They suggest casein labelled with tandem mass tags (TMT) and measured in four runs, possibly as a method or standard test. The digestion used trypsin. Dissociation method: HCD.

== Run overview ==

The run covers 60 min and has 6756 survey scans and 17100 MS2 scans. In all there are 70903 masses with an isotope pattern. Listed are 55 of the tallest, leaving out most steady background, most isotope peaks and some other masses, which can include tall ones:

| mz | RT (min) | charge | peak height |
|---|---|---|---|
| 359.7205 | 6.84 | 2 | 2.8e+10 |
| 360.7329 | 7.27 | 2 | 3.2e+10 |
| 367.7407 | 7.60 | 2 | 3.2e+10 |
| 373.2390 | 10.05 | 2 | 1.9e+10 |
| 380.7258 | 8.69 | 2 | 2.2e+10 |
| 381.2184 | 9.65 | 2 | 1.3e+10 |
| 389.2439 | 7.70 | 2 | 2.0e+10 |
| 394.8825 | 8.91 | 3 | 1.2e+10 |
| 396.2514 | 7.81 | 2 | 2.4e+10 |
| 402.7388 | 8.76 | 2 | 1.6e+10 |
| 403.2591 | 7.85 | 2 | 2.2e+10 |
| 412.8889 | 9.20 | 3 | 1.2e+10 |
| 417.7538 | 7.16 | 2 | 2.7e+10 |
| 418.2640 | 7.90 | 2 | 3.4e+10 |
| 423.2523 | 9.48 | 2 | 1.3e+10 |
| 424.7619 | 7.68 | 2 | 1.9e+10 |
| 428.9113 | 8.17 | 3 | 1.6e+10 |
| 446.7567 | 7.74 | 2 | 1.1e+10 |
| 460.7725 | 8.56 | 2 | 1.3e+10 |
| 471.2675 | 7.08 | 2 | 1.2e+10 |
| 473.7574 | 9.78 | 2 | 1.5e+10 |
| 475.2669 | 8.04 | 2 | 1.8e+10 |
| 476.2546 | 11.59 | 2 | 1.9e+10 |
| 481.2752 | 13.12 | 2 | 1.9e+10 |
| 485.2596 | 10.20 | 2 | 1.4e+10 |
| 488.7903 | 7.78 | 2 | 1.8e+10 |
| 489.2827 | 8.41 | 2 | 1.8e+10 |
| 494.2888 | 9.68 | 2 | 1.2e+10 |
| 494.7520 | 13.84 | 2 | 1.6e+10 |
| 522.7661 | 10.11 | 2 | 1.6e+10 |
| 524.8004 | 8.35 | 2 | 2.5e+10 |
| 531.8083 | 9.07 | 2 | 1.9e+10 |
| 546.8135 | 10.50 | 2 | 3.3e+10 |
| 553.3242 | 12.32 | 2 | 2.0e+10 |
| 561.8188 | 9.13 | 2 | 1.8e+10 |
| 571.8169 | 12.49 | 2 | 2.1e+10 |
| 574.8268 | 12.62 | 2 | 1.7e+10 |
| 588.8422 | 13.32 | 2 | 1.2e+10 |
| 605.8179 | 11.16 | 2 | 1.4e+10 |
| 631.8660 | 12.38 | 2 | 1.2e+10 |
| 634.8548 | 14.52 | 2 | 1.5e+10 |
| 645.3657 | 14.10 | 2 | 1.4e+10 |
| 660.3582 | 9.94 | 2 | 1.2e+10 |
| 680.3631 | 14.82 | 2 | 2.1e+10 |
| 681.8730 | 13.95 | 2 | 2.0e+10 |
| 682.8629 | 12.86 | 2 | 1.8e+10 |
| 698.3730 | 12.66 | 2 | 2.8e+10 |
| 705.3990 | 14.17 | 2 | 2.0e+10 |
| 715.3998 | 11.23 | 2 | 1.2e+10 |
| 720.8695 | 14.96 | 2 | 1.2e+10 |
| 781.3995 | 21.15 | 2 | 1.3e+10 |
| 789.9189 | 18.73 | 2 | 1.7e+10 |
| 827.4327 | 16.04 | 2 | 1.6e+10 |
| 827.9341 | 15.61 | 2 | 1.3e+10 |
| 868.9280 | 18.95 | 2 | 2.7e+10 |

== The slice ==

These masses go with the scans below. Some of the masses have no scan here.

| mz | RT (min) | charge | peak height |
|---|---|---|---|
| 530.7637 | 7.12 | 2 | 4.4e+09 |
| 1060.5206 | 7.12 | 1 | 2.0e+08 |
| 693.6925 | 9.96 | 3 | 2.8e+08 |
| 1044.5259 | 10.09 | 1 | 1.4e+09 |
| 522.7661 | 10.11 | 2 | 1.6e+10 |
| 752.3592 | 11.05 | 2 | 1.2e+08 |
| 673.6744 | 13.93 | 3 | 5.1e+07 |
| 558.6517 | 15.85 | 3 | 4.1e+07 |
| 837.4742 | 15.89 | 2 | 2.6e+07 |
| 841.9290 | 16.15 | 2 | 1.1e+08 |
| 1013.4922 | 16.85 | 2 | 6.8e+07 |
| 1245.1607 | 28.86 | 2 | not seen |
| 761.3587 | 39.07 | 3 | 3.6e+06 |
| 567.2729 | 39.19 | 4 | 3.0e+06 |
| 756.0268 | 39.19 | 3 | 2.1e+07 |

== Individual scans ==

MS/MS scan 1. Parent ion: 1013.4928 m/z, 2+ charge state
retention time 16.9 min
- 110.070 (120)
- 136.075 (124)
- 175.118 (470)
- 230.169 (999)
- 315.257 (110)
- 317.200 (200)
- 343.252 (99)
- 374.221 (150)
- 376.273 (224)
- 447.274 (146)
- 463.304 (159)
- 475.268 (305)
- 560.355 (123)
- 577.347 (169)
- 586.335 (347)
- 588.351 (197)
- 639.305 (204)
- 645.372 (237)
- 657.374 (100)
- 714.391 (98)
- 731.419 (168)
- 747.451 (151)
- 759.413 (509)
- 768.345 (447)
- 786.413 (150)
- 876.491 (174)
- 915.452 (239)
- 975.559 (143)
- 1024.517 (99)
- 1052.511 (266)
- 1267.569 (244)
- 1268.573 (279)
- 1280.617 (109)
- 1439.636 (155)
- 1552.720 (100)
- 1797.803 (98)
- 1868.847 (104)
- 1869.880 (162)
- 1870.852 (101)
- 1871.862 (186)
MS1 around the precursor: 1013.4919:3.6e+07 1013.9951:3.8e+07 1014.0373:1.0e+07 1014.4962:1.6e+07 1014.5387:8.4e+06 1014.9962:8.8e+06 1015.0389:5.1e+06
Candidates:
1. (+229.16)-SGTLGNPSSLDETAYER (confidence 0.99)
Labelled peaks: y(1) +R = 175.118 | y(5) = 639.305 | y(6) +E = 768.345 | y(11) = 1267.569 | b(1) +(+229.16)-S = 317.200 | b(2) +G = 374.221 | b(3) +T = 475.268 | b(4) +L = 588.351 | b(5) +G = 645.372 | b(6) +N = 759.413 | a(3) = 447.274 | a(4) = 560.355 | a(6) = 731.419 | imm(Y) = 136.075 | tag ion = 230.169 | y(11) iso1 = 1268.573

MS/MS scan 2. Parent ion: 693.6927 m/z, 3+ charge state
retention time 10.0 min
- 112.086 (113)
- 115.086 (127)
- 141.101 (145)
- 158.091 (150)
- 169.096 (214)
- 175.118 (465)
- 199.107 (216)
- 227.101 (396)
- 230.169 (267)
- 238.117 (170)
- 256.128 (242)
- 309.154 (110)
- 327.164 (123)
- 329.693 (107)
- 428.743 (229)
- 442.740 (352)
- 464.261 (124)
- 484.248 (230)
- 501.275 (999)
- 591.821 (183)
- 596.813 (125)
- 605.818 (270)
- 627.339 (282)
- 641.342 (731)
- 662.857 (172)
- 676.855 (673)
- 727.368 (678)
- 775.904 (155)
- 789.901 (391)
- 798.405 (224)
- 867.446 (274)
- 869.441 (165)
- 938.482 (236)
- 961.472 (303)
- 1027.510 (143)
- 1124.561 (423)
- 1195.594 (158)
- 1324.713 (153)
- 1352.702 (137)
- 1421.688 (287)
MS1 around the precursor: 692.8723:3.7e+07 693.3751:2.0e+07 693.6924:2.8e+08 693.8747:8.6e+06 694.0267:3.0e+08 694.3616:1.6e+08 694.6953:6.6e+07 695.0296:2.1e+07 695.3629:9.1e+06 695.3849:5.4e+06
Candidates:
1. (+229.16)-NSARPEAPGTAAPEPASAR (confidence 0.99)
Labelled peaks: y(1) +R = 175.118 | y(5) = 501.275 | y(7) +PE = 727.368 | y(8) +A = 798.405 | y(9) +A = 869.441 | y(11) +GT = 1027.510 | y(12) +P = 1124.561 | y(13) +A = 1195.594 | y(15) +PE = 1421.688 | b(4)²⁺ = 329.693 | b(6)²⁺ +PE = 442.740 | b(10)²⁺ = 605.818 | b(11)²⁺ +A = 641.342 | b(12) +A = 1352.702 | b(12)²⁺ = 676.855 | b(14)²⁺ +PE = 789.901 | y(1)-NH3 = 158.091 | y(5)-NH3 = 484.248 | b(6)-NH3 = 867.446 | b(7)-NH3 = 938.482 | b(10)-H2O²⁺ = 596.813 | a(12) = 1324.713 | internal-AP-CO = 141.101 | internal-AP = 169.096 | internal-PE-CO = 199.107 | internal-PE = 227.101 | internal-PGT-H2O = 238.117 | internal-PGT = 256.128 | internal-APGT = 327.164 | imm(R-NH3) = 112.086 | tag ion = 230.169

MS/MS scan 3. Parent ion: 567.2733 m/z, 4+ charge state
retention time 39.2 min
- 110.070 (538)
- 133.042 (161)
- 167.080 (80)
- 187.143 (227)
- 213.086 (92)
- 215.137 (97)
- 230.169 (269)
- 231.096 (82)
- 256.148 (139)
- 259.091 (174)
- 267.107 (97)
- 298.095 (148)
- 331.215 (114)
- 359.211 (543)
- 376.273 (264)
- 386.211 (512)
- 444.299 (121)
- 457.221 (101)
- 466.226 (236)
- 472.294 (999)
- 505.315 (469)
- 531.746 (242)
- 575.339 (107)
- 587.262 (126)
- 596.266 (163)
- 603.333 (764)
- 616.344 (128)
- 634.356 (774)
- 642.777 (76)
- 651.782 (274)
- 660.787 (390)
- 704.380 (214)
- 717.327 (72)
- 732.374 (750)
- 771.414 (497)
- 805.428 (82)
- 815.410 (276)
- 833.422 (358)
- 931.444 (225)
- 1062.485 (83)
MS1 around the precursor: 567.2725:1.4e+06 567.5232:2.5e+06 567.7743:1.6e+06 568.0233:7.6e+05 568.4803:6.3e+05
Candidates:
1. (+229.16)-ELMETIEEMC(+57.02)HEEK(+229.16) (confidence 0.99)
Labelled peaks: y(1) +K(+229.16) = 376.273 | y(2) +E = 505.315 | y(3) +E = 634.356 | y(4) +H = 771.414 | y(4)²⁺ = 386.211 | y(5) +C(+57.02) = 931.444 | y(5)²⁺ = 466.226 | y(6) +M = 1062.485 | y(6)²⁺ = 531.746 | y(7)²⁺ +E = 596.266 | y(8)²⁺ +E = 660.787 | y(9)²⁺ +I = 717.327 | b(1) +(+229.16)-E = 359.211 | b(2) +L = 472.294 | b(3) +M = 603.333 | b(4) +E = 732.374 | b(5) +T = 833.422 | y(3)-H2O = 616.344 | y(5)-H2O²⁺ = 457.221 | y(7)-H2O²⁺ = 587.262 | y(8)-H2O²⁺ = 651.782 | b(5)-H2O = 815.410 | a(1) = 331.215 | a(2) = 444.299 | a(3) = 575.339 | a(4) = 704.380 | a(5) = 805.428 | internal-TI-CO = 187.143 | internal-ET-H2O = 213.086 | internal-TI = 215.137 | internal-ET = 231.096 | internal-EE = 259.091 | internal-HE = 267.107 | internal-C(+57.02)H = 298.095 | imm(H) = 110.070 | imm(C(cam)) = 133.042 | tag ion = 230.169

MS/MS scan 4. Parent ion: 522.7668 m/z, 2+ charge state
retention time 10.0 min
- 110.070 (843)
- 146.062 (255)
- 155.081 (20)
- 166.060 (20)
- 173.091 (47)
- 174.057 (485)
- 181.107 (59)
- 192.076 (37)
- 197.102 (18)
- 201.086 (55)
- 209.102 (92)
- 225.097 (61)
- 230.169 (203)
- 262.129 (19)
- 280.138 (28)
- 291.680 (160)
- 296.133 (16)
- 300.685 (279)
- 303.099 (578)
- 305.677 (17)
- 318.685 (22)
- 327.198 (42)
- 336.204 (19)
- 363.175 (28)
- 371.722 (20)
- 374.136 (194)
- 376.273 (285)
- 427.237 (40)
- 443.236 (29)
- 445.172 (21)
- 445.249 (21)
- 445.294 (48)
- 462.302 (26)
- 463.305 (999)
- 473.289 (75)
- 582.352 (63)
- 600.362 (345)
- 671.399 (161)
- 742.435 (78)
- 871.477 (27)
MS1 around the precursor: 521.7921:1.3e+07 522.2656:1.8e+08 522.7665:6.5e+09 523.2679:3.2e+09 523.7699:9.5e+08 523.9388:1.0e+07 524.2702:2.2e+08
Candidates:
1. (+42.01)-MEAAHSK(+229.16) (confidence 0.99)
Labelled peaks: y(1) +K(+229.16) = 376.273 | y(2) +S = 463.305 | y(3) +H = 600.362 | y(4) +A = 671.399 | y(4)²⁺ = 336.204 | y(5) +A = 742.435 | y(5)²⁺ = 371.722 | y(6) +E = 871.477 | b(1) +(+42.01)-M = 174.057 | b(2) +E = 303.099 | b(3) +A = 374.136 | b(4) +A = 445.172 | y(2)-H2O = 445.294 | y(3)-H2O = 582.352 | y(4)-H2O²⁺ = 327.198 | y(6)-H2O²⁺ = 427.237 | a(1) = 146.062 | internal-EA-CO = 173.091 | internal-AH-CO = 181.107 | internal-HS-CO = 197.102 | internal-EA = 201.086 | internal-AH = 209.102 | internal-HS = 225.097 | internal-AAH = 280.138 | internal-AHS = 296.133 | imm(H) = 110.070 | tag ion = 230.169

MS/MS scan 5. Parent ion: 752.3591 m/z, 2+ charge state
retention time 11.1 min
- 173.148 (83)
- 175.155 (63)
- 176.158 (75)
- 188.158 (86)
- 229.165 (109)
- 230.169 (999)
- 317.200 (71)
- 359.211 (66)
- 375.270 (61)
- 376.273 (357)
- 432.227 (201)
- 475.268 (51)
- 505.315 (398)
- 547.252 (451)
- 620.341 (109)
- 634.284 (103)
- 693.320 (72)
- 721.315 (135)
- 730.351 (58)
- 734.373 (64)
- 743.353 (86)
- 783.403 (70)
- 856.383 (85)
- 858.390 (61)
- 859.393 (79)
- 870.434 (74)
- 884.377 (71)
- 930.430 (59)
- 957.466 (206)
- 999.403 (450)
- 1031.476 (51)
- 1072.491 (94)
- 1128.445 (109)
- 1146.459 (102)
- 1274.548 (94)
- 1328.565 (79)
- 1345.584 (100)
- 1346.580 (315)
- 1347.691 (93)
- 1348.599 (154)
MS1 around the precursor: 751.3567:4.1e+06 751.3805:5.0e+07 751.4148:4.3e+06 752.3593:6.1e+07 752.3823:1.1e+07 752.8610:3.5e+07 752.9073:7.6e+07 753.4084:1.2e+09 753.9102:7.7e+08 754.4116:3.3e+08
Candidates:
1. (+229.16)-SDDSSYDEK(+229.16) (confidence 0.99)
Labelled peaks: y(1) +K(+229.16) = 376.273 | y(2) +E = 505.315 | y(3) +D = 620.341 | y(4) +Y = 783.403 | y(5) +S = 870.434 | y(6) +S = 957.466 | y(7) +D = 1072.491 | b(1) +(+229.16)-S = 317.200 | b(2) +D = 432.227 | b(3) +D = 547.252 | b(4) +S = 634.284 | b(5) +S = 721.315 | b(6) +Y = 884.377 | b(7) +D = 999.403 | b(8) +E = 1128.445 | a(5) = 693.320 | a(6) = 856.383 | prec-H2O²⁺ = 743.353 | tag ion = 230.169

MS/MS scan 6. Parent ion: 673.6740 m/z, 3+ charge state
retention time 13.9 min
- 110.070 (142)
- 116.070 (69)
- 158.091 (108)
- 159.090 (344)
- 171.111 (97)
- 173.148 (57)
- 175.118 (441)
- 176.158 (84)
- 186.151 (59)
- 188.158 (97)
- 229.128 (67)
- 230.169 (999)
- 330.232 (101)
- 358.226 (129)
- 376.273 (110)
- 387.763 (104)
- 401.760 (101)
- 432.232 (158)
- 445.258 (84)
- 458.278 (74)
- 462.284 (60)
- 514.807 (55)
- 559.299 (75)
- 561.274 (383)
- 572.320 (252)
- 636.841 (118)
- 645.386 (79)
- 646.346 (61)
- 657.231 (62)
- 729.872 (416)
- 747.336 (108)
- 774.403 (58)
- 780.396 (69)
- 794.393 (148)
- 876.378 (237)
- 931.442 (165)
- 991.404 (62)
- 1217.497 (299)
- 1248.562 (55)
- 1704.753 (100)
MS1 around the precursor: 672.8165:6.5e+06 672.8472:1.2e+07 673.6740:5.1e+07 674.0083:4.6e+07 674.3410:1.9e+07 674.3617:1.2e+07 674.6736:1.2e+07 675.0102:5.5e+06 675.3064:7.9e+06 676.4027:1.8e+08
Candidates:
1. (+229.16)-QSK(+229.16)PEDEADEWAR (confidence 0.99)
Labelled peaks: y(1) +R = 175.118 | y(3) +WA = 432.232 | y(4) +E = 561.274 | y(6) +AD = 747.336 | y(7) +E = 876.378 | y(8) +D = 991.404 | y(10) +PE = 1217.497 | b(1) +(+229.16)-Q = 358.226 | b(2) +S = 445.258 | b(3)²⁺ +K(+229.16) = 401.760 | b(5)²⁺ +PE = 514.807 | b(6)²⁺ +D = 572.320 | b(7)²⁺ +E = 636.841 | b(9)²⁺ +AD = 729.872 | b(10)²⁺ +E = 794.393 | y(1)-NH3 = 158.091 | y(2)-NH3 = 229.128 | a(1) = 330.232 | internal-PEDEAD = 657.231 | imm(W) = 159.090 | tag ion = 230.169

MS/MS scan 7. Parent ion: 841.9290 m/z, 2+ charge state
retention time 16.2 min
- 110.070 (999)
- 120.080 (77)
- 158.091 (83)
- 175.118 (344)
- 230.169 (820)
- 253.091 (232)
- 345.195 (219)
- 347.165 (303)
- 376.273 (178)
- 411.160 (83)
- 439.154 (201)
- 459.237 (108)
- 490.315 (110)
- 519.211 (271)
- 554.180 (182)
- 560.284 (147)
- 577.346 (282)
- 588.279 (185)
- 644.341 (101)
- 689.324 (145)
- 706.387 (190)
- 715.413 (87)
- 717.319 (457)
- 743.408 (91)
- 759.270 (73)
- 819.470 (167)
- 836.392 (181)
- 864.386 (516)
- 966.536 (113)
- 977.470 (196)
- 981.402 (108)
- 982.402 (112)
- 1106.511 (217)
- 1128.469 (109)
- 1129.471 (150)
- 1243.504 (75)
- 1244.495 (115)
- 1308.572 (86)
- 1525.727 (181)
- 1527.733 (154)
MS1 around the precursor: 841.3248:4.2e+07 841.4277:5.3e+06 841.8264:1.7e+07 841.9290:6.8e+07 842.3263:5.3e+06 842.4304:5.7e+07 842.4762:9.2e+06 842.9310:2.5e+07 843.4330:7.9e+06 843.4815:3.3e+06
Candidates:
1. (+229.16)-DNEEFIESNK(+229.16) (confidence 0.65)
2. (+229.16)-DNEEFLESNK(+229.16) (confidence 0.30)
These differ only by I and L, which have the same mass.
Labelled peaks under the best match: y(1) +K(+229.16) = 376.273 | y(2) +N = 490.315 | y(3) +S = 577.346 | y(4) +E = 706.387 | y(5) +I = 819.470 | y(6) +F = 966.536 | b(1) +(+229.16)-D = 345.195 | b(2) +N = 459.237 | b(3) +E = 588.279 | b(4) +E = 717.319 | b(5) +F = 864.386 | b(6) +I = 977.470 | b(7) +E = 1106.511 | a(3) = 560.284 | a(4) = 689.324 | a(5) = 836.392 | imm(F) = 120.080 | tag ion = 230.169

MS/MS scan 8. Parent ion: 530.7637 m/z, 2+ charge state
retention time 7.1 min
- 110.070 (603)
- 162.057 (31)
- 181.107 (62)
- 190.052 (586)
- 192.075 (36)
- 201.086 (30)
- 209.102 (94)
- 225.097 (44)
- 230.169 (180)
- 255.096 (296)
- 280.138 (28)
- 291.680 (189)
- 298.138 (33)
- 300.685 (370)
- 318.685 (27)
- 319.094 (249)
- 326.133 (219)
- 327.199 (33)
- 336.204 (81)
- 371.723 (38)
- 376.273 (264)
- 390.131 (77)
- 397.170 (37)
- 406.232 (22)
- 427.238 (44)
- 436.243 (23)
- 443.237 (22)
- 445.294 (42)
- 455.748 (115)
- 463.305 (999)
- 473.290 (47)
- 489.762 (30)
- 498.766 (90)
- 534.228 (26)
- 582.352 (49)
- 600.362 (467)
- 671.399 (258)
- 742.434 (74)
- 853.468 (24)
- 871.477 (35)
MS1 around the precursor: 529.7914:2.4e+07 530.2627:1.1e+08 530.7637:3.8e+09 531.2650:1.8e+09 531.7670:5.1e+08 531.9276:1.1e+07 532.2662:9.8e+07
Compared with scan 4, the neutral mass is about 15.99 Da heavier. Shared peaks include that scan's y(1), y(2), y(3), y(4), y(4)²⁺, y(5), y(5)²⁺ and y(6). Shifted by that mass: scan 4's b(1) to 190.052, b(2) to 319.094, b(3) to 390.131.
Candidates:
1. (+42.01)-M(+15.99)EAAHSK(+229.16) (confidence 0.99)
Labelled peaks: y(1) +K(+229.16) = 376.273 | y(2) +S = 463.305 | y(3) +H = 600.362 | y(4) +A = 671.399 | y(4)²⁺ = 336.204 | y(5) +A = 742.434 | y(5)²⁺ = 371.723 | y(6) +E = 871.477 | y(6)²⁺ = 436.243 | b(1) +(+42.01)-M(+15.99) = 190.052 | b(2) +E = 319.094 | b(3) +A = 390.131 | y(2)-H2O = 445.294 | y(3)-H2O = 582.352 | y(4)-H2O²⁺ = 327.199 | y(6)-H2O = 853.468 | y(6)-H2O²⁺ = 427.238 | b(2)-CH4SO = 255.096 | b(3)-CH4SO = 326.133 | b(4)-CH4SO = 397.170 | b(5)-CH4SO = 534.228 | a(1) = 162.057 | prec-CH4SO²⁺ = 498.766 | internal-AH-CO = 181.107 | internal-EA = 201.086 | internal-AH = 209.102 | internal-HS = 225.097 | internal-AAH = 280.138 | imm(H) = 110.070 | tag ion = 230.169

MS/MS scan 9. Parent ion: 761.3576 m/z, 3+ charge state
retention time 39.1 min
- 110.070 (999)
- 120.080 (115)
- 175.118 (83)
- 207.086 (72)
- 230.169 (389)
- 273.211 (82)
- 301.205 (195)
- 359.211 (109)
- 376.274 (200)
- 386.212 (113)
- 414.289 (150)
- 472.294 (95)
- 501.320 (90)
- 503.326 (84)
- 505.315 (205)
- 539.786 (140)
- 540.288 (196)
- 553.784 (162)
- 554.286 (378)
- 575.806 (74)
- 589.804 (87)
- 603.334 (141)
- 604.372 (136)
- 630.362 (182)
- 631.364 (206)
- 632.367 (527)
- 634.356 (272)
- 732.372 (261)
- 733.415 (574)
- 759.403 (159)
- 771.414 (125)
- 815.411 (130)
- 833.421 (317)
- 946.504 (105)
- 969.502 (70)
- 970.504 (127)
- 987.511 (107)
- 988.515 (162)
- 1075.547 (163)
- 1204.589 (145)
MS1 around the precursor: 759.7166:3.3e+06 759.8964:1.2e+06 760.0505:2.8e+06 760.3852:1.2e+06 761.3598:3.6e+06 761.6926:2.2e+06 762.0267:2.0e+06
Compared with scan 3, this peptide measures about 15.99 Da heavier. The peaks in common include that scan's b(3), b(4), b(5), y(1), y(2), y(3), y(4) and y(4)²⁺.
Candidates:
1. (+229.16)-ELMETIEEM(+15.99)C(+57.02)HEEK(+229.16) (confidence 0.99)
Labelled peaks: y(1) +K(+229.16) = 376.274 | y(2) +E = 505.315 | y(3) +E = 634.356 | y(4) +H = 771.414 | y(4)²⁺ = 386.212 | b(1) +(+229.16)-E = 359.211 | b(2) +L = 472.294 | b(3) +M = 603.334 | b(4) +E = 732.372 | b(5) +T = 833.421 | b(6) +I = 946.504 | b(7) +E = 1075.547 | b(8) +E = 1204.589 | b(5)-H2O = 815.411 | imm(H) = 110.070 | tag ion = 230.169

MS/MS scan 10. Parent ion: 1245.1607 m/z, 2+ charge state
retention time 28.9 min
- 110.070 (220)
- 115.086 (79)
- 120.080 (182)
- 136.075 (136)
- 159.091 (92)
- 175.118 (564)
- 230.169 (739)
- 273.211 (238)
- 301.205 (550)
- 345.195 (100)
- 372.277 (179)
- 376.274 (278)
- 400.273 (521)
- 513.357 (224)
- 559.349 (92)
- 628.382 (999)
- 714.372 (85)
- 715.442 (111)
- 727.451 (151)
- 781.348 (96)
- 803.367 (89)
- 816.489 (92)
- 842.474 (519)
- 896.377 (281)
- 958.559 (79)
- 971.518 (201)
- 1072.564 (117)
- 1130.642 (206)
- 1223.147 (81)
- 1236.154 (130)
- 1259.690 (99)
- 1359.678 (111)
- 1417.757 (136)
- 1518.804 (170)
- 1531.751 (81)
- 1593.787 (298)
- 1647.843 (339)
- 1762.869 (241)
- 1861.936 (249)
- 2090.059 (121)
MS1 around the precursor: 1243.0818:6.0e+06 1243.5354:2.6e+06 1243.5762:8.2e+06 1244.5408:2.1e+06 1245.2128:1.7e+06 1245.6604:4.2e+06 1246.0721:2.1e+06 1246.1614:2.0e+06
Candidates:
1. (+229.16)-AVLDVDETGTEATAATGVATVIR (confidence 0.99)
Labelled peaks: y(1) +R = 175.118 | y(5) = 559.349 | y(7) +GV = 715.442 | y(8) +T = 816.489 | y(10) +AA = 958.559 | y(12) +AT = 1130.642 | y(13) +E = 1259.690 | y(15) +GT = 1417.757 | y(16) +T = 1518.804 | y(17) +E = 1647.843 | y(18) +D = 1762.869 | y(19) +V = 1861.936 | y(21) +LD = 2090.059 | b(1) +(+229.16)-A = 301.205 | b(2) +V = 400.273 | b(3) +L = 513.357 | b(4) +D = 628.382 | b(5) +V = 727.451 | b(6) +D = 842.474 | b(7) +E = 971.518 | b(8) +T = 1072.564 | b(11) +GTE = 1359.678 | b(13) +AT = 1531.751 | a(1) = 273.211 | a(2) = 372.277 | prec-H2O²⁺ = 1236.154 | tag ion = 230.169

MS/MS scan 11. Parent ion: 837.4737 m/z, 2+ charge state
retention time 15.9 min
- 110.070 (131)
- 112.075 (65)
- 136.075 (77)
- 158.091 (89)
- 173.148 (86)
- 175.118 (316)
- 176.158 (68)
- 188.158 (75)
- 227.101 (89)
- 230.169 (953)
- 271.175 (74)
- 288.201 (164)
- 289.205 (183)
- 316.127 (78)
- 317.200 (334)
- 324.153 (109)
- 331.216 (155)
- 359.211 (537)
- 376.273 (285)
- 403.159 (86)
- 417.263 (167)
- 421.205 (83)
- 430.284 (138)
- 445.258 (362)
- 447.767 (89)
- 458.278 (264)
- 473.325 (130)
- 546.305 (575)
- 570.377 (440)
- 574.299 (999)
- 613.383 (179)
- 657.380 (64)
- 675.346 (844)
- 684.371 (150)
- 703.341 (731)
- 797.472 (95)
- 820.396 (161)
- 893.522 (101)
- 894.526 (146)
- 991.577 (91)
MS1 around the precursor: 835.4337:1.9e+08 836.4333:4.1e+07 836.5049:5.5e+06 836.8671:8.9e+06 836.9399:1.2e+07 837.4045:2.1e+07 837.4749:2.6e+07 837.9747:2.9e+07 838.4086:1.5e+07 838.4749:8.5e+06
Candidates:
1. (+229.16)-EVPEPPPEPPK(+229.16) (confidence 0.99)
Labelled peaks: y(1) +K(+229.16) = 376.273 | y(2) +P = 473.325 | y(3) +P = 570.377 | y(6) +PPE = 893.522 | b(1) +(+229.16)-E = 359.211 | b(2) +V = 458.278 | b(4) +PE = 684.371 | a(1) = 331.216 | a(2) = 430.284 | internal-PEP = 324.153 | internal-PEPP = 421.205 | tag ion = 230.169

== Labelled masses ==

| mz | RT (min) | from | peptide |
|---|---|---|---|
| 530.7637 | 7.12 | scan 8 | (+42.01)-M(+15.99)EAAHSK(+229.16) |
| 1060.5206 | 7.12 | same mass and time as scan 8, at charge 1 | (+42.01)-M(+15.99)EAAHSK(+229.16) |
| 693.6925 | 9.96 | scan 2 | (+229.16)-NSARPEAPGTAAPEPASAR |
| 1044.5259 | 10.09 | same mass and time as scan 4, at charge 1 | (+42.01)-MEAAHSK(+229.16) |
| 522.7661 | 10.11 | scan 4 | (+42.01)-MEAAHSK(+229.16) |
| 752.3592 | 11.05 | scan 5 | (+229.16)-SDDSSYDEK(+229.16) |
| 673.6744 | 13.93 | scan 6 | (+229.16)-QSK(+229.16)PEDEADEWAR |
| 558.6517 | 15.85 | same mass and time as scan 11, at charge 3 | (+229.16)-EVPEPPPEPPK(+229.16) |
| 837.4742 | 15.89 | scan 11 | (+229.16)-EVPEPPPEPPK(+229.16) |
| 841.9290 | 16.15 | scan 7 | (+229.16)-DNEEFIESNK(+229.16) (I or L uncertain) |
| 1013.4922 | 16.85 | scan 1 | (+229.16)-SGTLGNPSSLDETAYER |
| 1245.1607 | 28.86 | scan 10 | (+229.16)-AVLDVDETGTEATAATGVATVIR |
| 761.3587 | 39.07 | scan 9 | (+229.16)-ELMETIEEM(+15.99)C(+57.02)HEEK(+229.16) |
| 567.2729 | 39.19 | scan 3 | (+229.16)-ELMETIEEMC(+57.02)HEEK(+229.16) |
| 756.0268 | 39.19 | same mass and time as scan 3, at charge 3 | (+229.16)-ELMETIEEMC(+57.02)HEEK(+229.16) |